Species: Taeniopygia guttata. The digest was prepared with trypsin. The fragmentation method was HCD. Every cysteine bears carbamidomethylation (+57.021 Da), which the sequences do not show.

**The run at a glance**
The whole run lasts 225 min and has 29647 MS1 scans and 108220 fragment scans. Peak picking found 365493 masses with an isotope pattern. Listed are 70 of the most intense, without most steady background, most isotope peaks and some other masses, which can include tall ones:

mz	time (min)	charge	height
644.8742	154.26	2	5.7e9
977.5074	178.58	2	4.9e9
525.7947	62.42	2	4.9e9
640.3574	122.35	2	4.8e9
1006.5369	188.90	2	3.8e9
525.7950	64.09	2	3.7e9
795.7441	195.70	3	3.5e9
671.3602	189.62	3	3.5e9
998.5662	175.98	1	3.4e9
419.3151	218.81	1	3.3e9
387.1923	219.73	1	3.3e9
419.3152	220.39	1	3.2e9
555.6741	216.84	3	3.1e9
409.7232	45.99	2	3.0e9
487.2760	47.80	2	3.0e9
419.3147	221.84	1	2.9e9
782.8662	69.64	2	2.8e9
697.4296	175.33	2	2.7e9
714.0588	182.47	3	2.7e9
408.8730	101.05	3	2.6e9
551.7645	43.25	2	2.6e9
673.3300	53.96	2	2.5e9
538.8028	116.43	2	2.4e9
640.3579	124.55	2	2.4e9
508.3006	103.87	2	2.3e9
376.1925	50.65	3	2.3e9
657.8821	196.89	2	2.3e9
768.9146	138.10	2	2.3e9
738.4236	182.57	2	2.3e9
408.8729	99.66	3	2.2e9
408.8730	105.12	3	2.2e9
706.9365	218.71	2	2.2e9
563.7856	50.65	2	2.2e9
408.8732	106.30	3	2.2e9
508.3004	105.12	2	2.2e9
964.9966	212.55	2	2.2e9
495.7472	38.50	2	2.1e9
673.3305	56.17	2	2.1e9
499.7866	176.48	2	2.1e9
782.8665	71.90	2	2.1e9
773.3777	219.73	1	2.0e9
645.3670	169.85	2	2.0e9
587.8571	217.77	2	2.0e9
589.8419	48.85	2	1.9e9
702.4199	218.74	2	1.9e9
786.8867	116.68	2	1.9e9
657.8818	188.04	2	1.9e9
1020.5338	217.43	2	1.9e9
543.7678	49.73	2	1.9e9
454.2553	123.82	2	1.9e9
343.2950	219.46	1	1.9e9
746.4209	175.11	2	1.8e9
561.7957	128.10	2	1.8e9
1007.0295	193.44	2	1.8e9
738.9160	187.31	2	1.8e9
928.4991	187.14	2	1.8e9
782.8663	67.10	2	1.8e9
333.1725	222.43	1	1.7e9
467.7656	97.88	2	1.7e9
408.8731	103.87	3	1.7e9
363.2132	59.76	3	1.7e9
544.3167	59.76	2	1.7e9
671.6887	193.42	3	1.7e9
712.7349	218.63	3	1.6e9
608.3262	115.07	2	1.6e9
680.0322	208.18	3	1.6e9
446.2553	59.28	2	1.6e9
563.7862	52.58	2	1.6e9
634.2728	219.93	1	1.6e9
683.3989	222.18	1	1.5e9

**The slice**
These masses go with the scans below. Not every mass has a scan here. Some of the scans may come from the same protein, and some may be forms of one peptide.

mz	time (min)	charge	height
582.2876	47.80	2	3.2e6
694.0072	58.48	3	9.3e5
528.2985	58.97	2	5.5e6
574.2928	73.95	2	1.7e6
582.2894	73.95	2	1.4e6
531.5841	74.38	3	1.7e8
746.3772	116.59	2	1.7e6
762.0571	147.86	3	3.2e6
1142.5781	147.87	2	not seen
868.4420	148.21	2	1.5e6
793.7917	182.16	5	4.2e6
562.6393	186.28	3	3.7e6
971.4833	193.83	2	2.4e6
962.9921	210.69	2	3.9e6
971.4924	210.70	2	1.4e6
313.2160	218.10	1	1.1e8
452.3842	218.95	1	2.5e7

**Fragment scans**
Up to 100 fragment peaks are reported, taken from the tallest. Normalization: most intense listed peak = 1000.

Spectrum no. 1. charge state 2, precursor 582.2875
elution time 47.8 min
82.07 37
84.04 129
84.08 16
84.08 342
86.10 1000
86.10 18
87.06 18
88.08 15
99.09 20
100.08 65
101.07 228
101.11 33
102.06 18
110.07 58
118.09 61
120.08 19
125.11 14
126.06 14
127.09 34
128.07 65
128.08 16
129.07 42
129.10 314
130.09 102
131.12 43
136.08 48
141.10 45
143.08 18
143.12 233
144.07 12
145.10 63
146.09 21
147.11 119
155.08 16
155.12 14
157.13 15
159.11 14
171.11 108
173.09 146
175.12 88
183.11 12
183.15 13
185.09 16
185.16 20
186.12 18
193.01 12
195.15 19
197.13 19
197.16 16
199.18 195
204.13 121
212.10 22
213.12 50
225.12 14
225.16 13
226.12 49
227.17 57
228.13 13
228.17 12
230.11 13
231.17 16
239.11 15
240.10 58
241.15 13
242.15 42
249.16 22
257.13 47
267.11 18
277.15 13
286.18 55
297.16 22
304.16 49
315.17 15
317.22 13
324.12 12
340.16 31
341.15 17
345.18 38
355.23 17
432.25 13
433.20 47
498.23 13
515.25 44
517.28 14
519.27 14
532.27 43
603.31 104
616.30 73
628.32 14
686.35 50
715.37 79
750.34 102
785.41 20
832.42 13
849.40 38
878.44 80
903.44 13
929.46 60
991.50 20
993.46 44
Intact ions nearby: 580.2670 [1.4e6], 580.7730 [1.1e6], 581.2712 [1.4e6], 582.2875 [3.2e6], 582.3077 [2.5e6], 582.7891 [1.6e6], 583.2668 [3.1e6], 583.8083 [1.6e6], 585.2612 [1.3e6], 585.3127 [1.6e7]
Peptide call: GLGSVM[Oxidation]AVEER (99%)
Identified fragments: 86.10 [immonium L/I] | 143.12 [a2+] | 84.04 [immonium E-H2O] | 171.11 [b2+] | 603.31 [y5+] | 750.34 [y6+] | 175.12 [y1+] | 929.46 [y9-CH4SO+] | 686.35 [y6-CH4SO+] | 304.16 [y2+] | 433.20 [y3+] | 993.46 [y9+] | 532.27 [y4+] | 849.40 [y7+] | 297.16 [b4-H2O+] | 785.41 [y7-CH4SO+] | 102.06 [immonium E] | 315.17 [b4+] | 228.13 [b3+]

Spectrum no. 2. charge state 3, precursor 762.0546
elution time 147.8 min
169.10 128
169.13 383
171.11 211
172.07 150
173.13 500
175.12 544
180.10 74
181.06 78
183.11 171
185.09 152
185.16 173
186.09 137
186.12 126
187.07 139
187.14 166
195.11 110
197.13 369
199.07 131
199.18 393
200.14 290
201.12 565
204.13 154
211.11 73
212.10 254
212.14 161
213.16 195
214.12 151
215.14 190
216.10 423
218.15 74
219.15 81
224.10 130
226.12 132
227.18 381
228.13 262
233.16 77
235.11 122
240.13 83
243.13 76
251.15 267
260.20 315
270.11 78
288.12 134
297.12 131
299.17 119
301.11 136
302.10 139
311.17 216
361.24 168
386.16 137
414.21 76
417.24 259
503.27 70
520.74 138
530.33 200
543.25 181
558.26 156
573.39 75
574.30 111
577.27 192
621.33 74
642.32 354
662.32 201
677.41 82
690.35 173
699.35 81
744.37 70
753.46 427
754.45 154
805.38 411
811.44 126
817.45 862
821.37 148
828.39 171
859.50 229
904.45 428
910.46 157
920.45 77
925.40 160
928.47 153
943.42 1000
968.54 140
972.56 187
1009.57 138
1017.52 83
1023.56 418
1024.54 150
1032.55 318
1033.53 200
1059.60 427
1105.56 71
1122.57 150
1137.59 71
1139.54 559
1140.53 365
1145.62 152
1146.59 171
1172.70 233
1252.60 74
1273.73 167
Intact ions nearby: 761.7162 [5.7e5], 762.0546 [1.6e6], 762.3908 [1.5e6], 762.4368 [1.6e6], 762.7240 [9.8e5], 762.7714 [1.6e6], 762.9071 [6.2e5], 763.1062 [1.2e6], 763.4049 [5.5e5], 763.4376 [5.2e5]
Peptide call: HLYEVGEDPVLSQPVM[Oxidation]VDLK (99%)
Identified fragments: 943.42 [b8+] | 817.45 [y7+] | 1139.54 [b10+] | 753.46 [y7-CH4SO+] | 642.32 [b5+] | 1032.55 [y9+] | 260.20 [y2+] | 251.15 [b2+] | 311.17 [y5++] | 543.25 [b4+] | 828.39 [b7+] | 925.40 [b8-H2O+] | 558.26 [PVM[Oxidation]VD internal] | 928.47 [y8-NH3+] | 1145.62 [y10+] | 968.54 [y9-CH4SO+] | 302.10 [GED internal] | 520.74 [b9++] | 1017.52 [y18++] | 699.35 [b6+] | 414.21 [b3+] | 621.33 [y5+] | 1252.60 [b11+]

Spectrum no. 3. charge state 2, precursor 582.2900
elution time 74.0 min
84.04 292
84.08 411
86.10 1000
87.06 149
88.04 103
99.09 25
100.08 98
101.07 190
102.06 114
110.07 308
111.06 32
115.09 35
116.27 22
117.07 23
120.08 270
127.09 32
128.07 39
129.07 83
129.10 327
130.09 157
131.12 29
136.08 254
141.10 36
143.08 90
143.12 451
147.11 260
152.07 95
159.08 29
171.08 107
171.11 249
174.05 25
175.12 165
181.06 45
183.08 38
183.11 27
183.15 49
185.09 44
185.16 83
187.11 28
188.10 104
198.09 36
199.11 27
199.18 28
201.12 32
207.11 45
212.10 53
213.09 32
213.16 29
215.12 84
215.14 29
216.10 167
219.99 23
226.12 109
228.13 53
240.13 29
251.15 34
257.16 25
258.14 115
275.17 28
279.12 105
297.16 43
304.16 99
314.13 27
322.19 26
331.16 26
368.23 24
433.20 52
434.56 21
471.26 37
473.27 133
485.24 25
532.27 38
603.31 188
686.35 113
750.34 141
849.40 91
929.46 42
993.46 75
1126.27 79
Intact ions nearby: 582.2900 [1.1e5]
The same precursor as scan 1, but 26 min later. Shared peaks include scan 1's y1+, y2+, y3+, y4+, y5+, y6+, y7+ and y9+.
Peptide call: GLGSVM[Oxidation]AVEER (99%)
Identified fragments: 86.10 [immonium L/I] | 143.12 [a2+] | 84.04 [immonium E-H2O] | 171.11 [b2+] | 603.31 [y5+] | 175.12 [y1+] | 750.34 [y6+] | 258.14 [LGS internal] | 102.06 [immonium E] | 686.35 [y6-CH4SO+] | 304.16 [y2+] | 849.40 [y7+] | 993.46 [y9+] | 228.13 [b3+] | 433.20 [y3+] | 297.16 [b4-H2O+] | 532.27 [y4+] | 240.13 [LGS-H2O internal]

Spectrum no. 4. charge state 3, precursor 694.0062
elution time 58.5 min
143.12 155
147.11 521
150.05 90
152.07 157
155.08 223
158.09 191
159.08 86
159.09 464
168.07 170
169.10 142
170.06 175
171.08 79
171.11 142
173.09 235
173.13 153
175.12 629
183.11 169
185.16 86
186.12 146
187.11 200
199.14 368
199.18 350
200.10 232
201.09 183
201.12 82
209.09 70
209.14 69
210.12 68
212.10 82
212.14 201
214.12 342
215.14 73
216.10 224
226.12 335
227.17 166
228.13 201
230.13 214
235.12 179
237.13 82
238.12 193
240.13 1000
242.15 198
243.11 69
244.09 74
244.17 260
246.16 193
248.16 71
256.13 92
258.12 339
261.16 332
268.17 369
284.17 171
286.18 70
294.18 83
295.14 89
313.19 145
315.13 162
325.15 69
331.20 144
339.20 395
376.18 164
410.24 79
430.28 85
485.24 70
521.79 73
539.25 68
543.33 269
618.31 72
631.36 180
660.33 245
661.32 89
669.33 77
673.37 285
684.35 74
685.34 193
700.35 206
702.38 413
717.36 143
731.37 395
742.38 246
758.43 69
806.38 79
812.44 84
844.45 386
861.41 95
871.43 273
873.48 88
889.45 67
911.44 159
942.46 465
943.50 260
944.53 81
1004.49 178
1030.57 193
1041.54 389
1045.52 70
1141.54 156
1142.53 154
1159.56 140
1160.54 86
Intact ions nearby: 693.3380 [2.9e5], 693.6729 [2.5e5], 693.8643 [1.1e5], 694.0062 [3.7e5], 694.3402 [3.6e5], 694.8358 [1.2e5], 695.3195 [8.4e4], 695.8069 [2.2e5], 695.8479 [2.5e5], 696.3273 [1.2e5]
Peptide call: WAVSEVQHHDGITGTESPK picked at isotope +2 (90%)
Identified fragments: 147.11 [y1+] | 159.09 [immonium W] | 258.12 [b2+] | 244.17 [y2+] | 230.13 [a2+] | 1004.49 [y10+] | 1141.54 [y11+] | 313.19 [y3-H2O+] | 331.20 [y3+] | 861.41 [y16++] | 618.31 [y6+]

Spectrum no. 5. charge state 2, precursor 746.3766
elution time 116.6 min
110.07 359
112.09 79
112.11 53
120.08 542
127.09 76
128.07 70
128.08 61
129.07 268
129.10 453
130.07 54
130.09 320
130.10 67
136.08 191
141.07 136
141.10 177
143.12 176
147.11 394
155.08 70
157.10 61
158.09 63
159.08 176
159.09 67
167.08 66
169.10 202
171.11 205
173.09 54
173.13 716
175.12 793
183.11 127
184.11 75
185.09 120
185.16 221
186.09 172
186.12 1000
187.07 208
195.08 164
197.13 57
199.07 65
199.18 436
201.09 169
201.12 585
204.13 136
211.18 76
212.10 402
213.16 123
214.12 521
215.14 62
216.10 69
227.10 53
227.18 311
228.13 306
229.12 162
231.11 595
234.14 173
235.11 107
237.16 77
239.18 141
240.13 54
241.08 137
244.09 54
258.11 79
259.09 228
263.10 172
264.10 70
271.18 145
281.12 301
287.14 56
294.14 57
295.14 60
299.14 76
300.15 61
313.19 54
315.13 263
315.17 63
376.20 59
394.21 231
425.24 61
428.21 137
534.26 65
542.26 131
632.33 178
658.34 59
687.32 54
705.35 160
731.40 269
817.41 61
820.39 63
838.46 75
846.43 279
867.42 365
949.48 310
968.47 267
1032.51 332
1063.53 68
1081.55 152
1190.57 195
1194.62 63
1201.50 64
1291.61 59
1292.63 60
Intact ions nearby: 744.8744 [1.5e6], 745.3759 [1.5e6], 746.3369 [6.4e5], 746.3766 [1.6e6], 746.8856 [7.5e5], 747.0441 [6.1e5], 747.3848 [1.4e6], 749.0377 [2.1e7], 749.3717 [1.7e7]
Peptide call: SLTGTWDVNTLER (99%)
Identified fragments: 175.12 [y1+] | 173.13 [a2+] | 201.12 [b2+] | 1032.51 [y8+] | 846.43 [y7+] | 731.40 [y6+] | 1190.57 [y10+] | 632.33 [y5+] | 183.11 [b2-H2O+] | 112.09 [immonium R-NH3] | 159.09 [immonium W] | 315.17 [VNT internal] | 158.09 [y1-NH3+] | 1292.63 [y11+ isotope] | 1291.61 [y11+] | 287.14 [y2-NH3+]

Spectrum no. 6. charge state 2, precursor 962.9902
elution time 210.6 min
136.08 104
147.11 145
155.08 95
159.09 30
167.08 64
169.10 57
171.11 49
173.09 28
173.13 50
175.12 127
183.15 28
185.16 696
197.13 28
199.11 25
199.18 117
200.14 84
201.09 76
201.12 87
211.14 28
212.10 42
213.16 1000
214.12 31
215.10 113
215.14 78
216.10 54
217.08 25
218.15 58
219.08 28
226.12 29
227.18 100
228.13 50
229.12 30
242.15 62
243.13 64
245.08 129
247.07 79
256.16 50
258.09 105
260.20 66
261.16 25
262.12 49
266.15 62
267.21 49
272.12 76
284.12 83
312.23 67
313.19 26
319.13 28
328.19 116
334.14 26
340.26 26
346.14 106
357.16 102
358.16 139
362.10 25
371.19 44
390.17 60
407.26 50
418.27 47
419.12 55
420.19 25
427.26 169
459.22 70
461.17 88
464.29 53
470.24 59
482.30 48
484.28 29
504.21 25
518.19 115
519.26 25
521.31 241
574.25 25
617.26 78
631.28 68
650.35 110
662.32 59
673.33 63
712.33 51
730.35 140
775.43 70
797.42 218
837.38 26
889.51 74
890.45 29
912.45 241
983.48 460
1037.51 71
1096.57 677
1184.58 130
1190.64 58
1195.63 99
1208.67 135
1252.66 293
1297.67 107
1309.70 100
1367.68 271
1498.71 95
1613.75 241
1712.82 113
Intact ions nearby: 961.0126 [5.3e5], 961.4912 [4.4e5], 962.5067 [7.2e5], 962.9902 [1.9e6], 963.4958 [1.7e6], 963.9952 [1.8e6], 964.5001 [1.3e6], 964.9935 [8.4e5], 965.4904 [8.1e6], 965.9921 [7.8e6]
Peptide call: VLVDMDGVLADFEGGFLK (99%)
Identified fragments: 213.16 [b2+] | 185.16 [a2+] | 1096.57 [y10+] | 983.48 [y9+] | 1252.66 [y12+] | 1367.68 [y13+] | 912.45 [y8+] | 521.31 [y5+] | 1613.75 [y15+] | 797.42 [y7+] | 427.26 [b4+] | 147.11 [y1+] | 730.35 [b7+] | 328.19 [LVD internal] | 1712.82 [y16+] | 215.10 [VD internal] | 650.35 [y6+] | 346.14 [VDM internal] | 1195.63 [y11+] | 1498.71 [y14+] | 461.17 [VDMD internal] | 247.07 [DM internal] | 272.12 [DGV internal] | 459.22 [LVDM internal] | 312.23 [b3+] | 260.20 [y2+] | 673.33 [b6+] | 419.12 [DMDG internal] | 464.29 [y4+] | 712.33 [b7-H2O+] | 407.26 [y3+] | 262.12 [GGF internal] | 219.08 [DM-CO internal] | 334.14 [ADF internal] | 362.10 [DMD internal]

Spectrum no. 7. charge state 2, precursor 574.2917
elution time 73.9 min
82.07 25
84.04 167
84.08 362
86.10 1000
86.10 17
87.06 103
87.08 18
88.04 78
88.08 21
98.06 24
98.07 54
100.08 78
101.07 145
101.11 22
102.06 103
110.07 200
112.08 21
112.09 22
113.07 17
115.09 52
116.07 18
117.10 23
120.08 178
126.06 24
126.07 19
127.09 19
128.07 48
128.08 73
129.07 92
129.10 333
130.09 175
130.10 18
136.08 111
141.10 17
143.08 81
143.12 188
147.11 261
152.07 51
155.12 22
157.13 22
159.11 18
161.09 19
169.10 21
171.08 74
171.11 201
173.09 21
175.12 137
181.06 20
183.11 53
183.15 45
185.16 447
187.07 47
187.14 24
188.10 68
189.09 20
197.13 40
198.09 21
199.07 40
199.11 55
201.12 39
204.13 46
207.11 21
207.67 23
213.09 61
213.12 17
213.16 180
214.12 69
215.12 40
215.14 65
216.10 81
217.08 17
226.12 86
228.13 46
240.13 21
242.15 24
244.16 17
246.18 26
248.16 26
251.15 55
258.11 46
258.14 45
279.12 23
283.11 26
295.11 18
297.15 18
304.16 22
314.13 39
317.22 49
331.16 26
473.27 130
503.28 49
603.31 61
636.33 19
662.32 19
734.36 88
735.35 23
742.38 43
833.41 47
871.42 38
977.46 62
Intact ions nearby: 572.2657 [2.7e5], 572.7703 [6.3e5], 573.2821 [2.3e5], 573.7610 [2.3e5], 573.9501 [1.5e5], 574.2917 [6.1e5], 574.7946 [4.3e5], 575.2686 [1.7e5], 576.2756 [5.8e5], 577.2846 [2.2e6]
Against scan 1, this peptide measures about 15.99 Da lighter. Recurring here: that scan's b2+, b3+, y1+, y2+ and y5+. Shifted by that mass: scan 1's y6+ to 734.36, y7+ to 833.41, y9+ to 977.46.
Peptide call: GLGSVMAVEER (99%)
Identified fragments: 86.10 [immonium L/I] | 171.11 [b2+] | 143.12 [a2+] | 84.04 [immonium E-H2O] | 175.12 [y1+] | 102.06 [immonium E] | 734.36 [y6+] | 977.46 [y9+] | 603.31 [y5+] | 833.41 [y7+] | 228.13 [b3+] | 258.14 [LGS internal] | 304.16 [y2+] | 112.09 [immonium R-NH3] | 240.13 [LGS-H2O internal] | 297.15 [b4-H2O+]

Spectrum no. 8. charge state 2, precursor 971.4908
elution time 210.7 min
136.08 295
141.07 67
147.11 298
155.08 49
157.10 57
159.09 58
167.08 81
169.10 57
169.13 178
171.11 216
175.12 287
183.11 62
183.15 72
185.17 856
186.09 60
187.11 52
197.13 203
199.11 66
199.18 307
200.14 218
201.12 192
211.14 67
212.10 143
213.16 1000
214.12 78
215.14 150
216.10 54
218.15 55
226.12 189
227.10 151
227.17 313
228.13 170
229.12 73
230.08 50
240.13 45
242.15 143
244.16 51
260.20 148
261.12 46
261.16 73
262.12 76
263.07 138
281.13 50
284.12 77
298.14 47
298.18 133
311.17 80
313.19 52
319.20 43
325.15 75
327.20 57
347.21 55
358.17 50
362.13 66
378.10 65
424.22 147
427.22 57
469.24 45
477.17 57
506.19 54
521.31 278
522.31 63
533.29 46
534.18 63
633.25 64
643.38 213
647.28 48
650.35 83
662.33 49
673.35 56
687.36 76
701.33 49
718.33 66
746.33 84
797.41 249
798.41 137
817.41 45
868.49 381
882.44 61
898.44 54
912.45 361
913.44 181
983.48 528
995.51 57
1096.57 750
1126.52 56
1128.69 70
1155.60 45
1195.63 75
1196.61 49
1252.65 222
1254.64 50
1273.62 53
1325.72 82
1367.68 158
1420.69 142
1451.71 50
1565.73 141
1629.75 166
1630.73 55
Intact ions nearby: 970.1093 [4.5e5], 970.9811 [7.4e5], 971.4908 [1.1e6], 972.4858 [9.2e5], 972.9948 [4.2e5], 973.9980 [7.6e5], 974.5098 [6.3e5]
Peptide call: VLVDM[Oxidation]DGVLADFEGGFLK picked at isotope +1 (99%)
Identified fragments: 213.16 [b2+] | 185.17 [a2+] | 1096.57 [y10+] | 983.48 [y9+] | 912.45 [y8+] | 147.11 [y1+] | 521.31 [y5+] | 797.41 [y7+] | 1252.65 [y12+] | 1629.75 [y15+] | 1367.68 [y13+] | 260.20 [y2+] | 1420.69 [b13+] | 263.07 [DM[Oxidation] internal] | 746.33 [b7+] | 650.35 [y6+] | 262.12 [GGF internal] | 1195.63 [y11+] | 378.10 [DM[Oxidation]D internal] | 157.10 [GV internal] | 477.17 [VDM[Oxidation]D internal] | 1273.62 [b12-H2O+]

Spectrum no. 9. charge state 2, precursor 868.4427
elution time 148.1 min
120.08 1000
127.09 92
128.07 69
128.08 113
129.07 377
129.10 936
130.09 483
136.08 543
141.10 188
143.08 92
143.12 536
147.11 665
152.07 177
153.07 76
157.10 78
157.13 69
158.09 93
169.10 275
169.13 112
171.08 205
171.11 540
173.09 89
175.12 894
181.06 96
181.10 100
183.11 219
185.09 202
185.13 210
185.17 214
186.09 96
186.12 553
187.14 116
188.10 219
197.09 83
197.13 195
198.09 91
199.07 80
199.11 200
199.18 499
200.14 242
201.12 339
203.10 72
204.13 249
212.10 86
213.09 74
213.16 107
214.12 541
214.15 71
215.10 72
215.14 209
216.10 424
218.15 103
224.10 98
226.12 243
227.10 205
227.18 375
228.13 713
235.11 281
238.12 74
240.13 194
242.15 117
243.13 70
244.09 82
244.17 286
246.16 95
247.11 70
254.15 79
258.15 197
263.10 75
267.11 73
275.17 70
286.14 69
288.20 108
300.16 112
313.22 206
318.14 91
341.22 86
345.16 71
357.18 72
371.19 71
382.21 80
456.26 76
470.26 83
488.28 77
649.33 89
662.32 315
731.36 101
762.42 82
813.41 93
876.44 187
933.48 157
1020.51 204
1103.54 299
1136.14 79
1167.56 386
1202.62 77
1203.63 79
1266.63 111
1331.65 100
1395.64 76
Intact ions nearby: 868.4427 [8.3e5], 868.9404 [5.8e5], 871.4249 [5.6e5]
Peptide call: AVGLEVM[Oxidation]SGNLMTEIR (99%)
Identified fragments: 175.12 [y1+] | 228.13 [b3+] | 171.11 [b2+] | 143.12 [a2+] | 1167.56 [y10+] | 200.14 [a3+] | 313.22 [a4+] | 1020.51 [y9+] | 933.48 [y8+] | 300.16 [GLE internal] | 1266.63 [y11+] | 288.20 [y2+] | 158.09 [y1-NH3+] | 649.33 [y5+] | 341.22 [b4+] | 470.26 [b5+] | 762.42 [y6+] | 1203.63 [y11-CH4SO+ isotope] | 1202.62 [y11-CH4SO+] | 1395.64 [y12+]

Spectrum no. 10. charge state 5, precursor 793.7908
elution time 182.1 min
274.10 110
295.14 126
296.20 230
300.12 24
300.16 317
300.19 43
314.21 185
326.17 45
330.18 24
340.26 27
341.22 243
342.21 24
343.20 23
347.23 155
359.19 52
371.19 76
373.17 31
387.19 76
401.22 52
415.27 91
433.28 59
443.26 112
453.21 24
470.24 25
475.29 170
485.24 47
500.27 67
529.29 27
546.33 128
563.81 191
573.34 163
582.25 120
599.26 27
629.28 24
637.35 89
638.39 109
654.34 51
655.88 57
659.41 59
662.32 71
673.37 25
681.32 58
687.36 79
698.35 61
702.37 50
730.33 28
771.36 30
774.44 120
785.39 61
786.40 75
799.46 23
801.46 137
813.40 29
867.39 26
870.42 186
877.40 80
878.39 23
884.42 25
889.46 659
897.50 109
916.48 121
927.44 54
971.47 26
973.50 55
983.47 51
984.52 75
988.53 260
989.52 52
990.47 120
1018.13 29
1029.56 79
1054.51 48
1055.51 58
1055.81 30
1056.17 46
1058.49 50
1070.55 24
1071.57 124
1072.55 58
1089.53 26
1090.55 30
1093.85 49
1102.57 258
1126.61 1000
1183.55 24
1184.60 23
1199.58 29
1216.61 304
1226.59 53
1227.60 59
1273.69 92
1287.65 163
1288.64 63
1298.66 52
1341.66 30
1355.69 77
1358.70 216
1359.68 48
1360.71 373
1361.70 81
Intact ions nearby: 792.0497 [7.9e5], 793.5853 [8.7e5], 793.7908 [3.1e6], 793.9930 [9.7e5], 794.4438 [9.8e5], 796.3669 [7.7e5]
Peptide call: TVVSADLLIDDRPDITGAEQNPTWEHVLFTACHNK picked at isotope +2 (55%); else TVVSADLLIDDRPDITGAEQ[Deamidated]NPTWEHVLFTACHNK picked at isotope +1 (25%); else TVVSADLLIDDRPDITGAEQN[Deamidated]PTWEHVLFTACHNK picked at isotope +1 (10%)
The 1 Da shift has two readings: isotope or deamidation.
Identified fragments, taking the likeliest candidate: 870.42 [y14++] | 990.47 [y8+] | 877.40 [y7+] | 1227.60 [y10+ isotope] | 1055.51 [y27+++] | 927.44 [y15++] | 1226.59 [y10+] | 300.19 [b3+] | 771.36 [y12++] | 730.33 [y6+] | 1089.53 [y9+] | 629.28 [y5+] | 799.46 [b8+]

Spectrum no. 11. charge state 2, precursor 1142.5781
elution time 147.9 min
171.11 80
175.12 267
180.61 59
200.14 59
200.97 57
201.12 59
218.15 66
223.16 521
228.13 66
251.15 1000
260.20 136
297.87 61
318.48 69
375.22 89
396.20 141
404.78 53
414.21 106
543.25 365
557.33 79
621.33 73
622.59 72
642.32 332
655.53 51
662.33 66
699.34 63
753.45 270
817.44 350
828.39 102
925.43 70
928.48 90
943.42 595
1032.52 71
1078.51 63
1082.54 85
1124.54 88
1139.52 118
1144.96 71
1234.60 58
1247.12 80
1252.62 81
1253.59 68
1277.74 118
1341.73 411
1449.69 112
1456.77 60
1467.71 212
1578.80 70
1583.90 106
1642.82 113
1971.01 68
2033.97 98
The same neutral mass as scan 2, at another charge and at about the same time. Shared peaks include scan 2's b6+, b7+, b8+, b10+, b11+, y2+, y5+ and y7+.
Peptide call: HLYEVGEDPVLSQPVM[Oxidation]VDLK (99%)
Identified fragments: 251.15 [b2+] | 943.42 [b8+] | 223.16 [a2+] | 1341.73 [y12+] | 543.25 [b4+] | 817.44 [y7+] | 642.32 [b5+] | 753.45 [y7-CH4SO+] | 1467.71 [b13+] | 396.20 [b3-H2O+] | 260.20 [y2+] | 1139.52 [b10+] | 1277.74 [y12-CH4SO+] | 1642.82 [y15+] | 1449.69 [b13-H2O+] | 414.21 [b3+] | 828.39 [b7+] | 2033.97 [y18+] | 928.48 [y8-NH3+] | 375.22 [y3+] | 1252.62 [b11+] | 621.33 [y5+] | 1032.52 [y9+] | 699.34 [b6+] | 1456.77 [y13+] | 201.12 [LS internal] | 1234.60 [b11-H2O+]

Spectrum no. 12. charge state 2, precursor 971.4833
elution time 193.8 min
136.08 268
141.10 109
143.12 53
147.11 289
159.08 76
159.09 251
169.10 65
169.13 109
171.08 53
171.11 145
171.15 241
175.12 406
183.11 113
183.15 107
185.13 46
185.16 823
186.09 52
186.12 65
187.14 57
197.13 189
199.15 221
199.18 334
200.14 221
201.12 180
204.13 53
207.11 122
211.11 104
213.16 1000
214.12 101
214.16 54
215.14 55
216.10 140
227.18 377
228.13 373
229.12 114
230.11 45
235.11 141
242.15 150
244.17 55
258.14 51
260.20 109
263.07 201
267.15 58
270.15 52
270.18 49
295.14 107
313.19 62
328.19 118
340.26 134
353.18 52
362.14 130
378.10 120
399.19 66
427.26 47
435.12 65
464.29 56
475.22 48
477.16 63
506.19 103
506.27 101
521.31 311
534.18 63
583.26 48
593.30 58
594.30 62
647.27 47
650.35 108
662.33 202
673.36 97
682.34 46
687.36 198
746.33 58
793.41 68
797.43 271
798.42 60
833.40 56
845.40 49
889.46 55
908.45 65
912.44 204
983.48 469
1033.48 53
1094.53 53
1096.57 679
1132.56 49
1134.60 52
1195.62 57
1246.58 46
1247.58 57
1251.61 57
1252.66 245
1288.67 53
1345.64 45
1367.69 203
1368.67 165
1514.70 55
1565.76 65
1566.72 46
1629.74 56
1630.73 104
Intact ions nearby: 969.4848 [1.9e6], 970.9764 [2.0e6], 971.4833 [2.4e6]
Peptide call: VLVDM[Oxidation]DGVLADFEGGFLK picked at isotope +1 (99%)
Identified fragments: 213.16 [b2+] | 185.16 [a2+] | 1096.57 [y10+] | 983.48 [y9+] | 521.31 [y5+] | 147.11 [y1+] | 797.43 [y7+] | 1252.66 [y12+] | 912.44 [y8+] | 1367.69 [y13+] | 362.14 [VDM[Oxidation] internal] | 378.10 [DM[Oxidation]D internal] | 328.19 [LVD internal] | 260.20 [y2+] | 650.35 [y6+] | 1630.73 [y15+ isotope] | 435.12 [DM[Oxidation]DG internal] | 477.16 [VDM[Oxidation]D internal] | 746.33 [b7+] | 1195.62 [y11+] | 464.29 [y4+] | 1629.74 [y15+] | 1514.70 [y14+] | 270.18 [GVL internal] | 845.40 [b8+] | 475.22 [LVDM[Oxidation] internal] | 427.26 [b4+] | 682.34 [b7-CH4SO+]

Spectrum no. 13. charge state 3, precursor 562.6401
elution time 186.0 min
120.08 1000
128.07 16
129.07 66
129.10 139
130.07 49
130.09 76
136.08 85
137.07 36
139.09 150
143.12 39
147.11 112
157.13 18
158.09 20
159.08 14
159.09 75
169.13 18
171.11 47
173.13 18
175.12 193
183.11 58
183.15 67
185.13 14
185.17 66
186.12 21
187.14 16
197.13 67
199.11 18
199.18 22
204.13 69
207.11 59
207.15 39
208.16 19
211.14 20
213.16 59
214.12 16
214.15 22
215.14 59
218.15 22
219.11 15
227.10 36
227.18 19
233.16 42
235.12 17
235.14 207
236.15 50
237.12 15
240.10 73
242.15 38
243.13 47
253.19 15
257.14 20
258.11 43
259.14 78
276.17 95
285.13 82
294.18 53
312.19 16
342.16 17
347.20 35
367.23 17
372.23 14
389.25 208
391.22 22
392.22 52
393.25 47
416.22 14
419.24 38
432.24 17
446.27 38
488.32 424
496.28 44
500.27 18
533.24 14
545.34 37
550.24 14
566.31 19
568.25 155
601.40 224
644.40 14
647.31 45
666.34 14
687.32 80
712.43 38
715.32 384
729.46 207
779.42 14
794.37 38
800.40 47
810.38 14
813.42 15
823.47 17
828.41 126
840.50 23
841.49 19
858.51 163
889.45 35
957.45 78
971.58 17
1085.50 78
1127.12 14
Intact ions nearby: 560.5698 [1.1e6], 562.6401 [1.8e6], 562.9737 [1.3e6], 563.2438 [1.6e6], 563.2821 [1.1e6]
Peptide call: HFGPEFLEQIVLTR (99%)
Identified fragments: 120.08 [immonium F] | 488.32 [y4+] | 715.32 [b6+] | 601.40 [y5+] | 389.25 [y3+] | 729.46 [y6+] | 175.12 [y1+] | 858.51 [y7+] | 568.25 [b5+] | 828.41 [b7+] | 276.17 [y2+] | 285.13 [b2+] | 687.32 [a6+] | 957.45 [b8+] | 1085.50 [b9+] | 259.14 [y2-NH3+] | 240.10 [EQ-H2O internal] | 197.13 [LT-H2O internal] | 185.17 [IV-CO internal] | 215.14 [LT internal] | 213.16 [IV internal] | 236.15 [y4-NH3++] | 243.13 [LE internal] | 800.40 [a7+] | 258.11 [EQ internal] | 242.15 [QI internal] | 712.43 [y6-NH3+] | 227.10 [PE internal] | 840.50 [y7-H2O+] | 214.15 [QI-CO internal] | 186.12 [y3-H2O++] | 158.09 [y1-NH3+] | 257.14 [a2+] | 199.11 [PE-CO internal] | 342.16 [b3+] | 971.58 [y8+] | 187.14 [LT-CO internal] | 550.24 [b5-H2O+] | 372.23 [y3-NH3+]

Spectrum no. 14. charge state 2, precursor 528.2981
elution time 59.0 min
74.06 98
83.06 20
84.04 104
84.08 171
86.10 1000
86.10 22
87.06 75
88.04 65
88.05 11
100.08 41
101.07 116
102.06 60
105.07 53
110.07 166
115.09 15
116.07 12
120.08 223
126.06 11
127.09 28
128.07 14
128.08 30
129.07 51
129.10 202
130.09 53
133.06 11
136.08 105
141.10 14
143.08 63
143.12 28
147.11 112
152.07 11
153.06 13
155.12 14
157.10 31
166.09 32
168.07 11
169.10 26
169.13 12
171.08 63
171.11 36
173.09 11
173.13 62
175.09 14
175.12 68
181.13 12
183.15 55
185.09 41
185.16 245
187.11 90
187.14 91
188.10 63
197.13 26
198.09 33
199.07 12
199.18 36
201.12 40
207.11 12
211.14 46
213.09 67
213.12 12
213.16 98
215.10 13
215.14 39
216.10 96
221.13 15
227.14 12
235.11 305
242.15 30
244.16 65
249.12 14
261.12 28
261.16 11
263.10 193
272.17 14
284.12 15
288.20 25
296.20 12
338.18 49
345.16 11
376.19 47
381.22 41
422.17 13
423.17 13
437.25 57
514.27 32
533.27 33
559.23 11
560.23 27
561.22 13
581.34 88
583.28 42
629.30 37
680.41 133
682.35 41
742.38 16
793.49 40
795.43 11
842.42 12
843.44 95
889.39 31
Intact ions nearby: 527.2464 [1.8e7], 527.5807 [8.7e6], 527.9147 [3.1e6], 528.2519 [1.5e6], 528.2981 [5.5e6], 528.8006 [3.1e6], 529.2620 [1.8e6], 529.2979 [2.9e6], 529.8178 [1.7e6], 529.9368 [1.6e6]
Peptide call: DFLVTVHPK (99%)
Identified fragments: 86.10 [immonium L/I] | 235.11 [a2+] | 185.16 [LV-CO internal] | 120.08 [immonium F] | 129.10 [y1-H2O+] | 263.10 [b2+] | 84.08 [immonium K-NH3] | 110.07 [immonium H] | 680.41 [y6+] | 147.11 [y1+] | 74.06 [immonium T] | 213.16 [LV internal] | 581.34 [y5+] | 88.04 [a1+] | 244.16 [y2+] | 173.13 [VT-CO internal] | 437.25 [VTVH internal] | 130.09 [y1-NH3+] | 338.18 [TVH internal] | 376.19 [b3+] | 381.22 [y3+] | 793.49 [y7+] | 201.12 [VT internal] | 227.14 [y2-NH3+] | 261.16 [FL internal]

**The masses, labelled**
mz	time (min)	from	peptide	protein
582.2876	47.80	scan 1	GLGSVM[Oxidation]AVEER	MAN2B2
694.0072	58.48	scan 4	WAVSEVQHHDGITGTESPK picked at isotope +2	MAN2B2
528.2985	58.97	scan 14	DFLVTVHPK	MAN2B2
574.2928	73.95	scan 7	GLGSVMAVEER	MAN2B2
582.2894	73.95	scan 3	GLGSVM[Oxidation]AVEER	MAN2B2
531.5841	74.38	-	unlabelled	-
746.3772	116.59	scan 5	SLTGTWDVNTLER	MAN2B2
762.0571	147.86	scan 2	HLYEVGEDPVLSQPVM[Oxidation]VDLK	MAN2B2
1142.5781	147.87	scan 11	HLYEVGEDPVLSQPVM[Oxidation]VDLK	MAN2B2
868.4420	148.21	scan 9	AVGLEVM[Oxidation]SGNLMTEIR	MAN2B2
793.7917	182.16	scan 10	TVVSADLLIDDRPDITGAEQNPTWEHVLFTACHNK picked at isotope +2 (uncertain)	NT5M
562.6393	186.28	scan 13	HFGPEFLEQIVLTR	NT5M
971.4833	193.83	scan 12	VLVDM[Oxidation]DGVLADFEGGFLK picked at isotope +1	NT5M
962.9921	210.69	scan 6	VLVDMDGVLADFEGGFLK	NT5M
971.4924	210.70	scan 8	VLVDM[Oxidation]DGVLADFEGGFLK picked at isotope +1	NT5M
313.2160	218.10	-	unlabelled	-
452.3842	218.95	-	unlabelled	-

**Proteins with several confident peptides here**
- Scans 1, 2, 3, 4, 5, 7, 9, 11 and 14: 6 peptides of Alpha-mannosidase (MAN2B2, H0ZIJ5). These scans cover residues 410-428, 651-666, 926-945, 950-973 and 995-1003 of its 1015 residues.
- Scans 6, 8, 10, 12 and 13: 3 peptides of 5',3'-nucleotidase, mitochondrial (NT5M, A0A674HBA5). These scans cover residues 37-54, 149-162 and 165-199 of its 232 residues.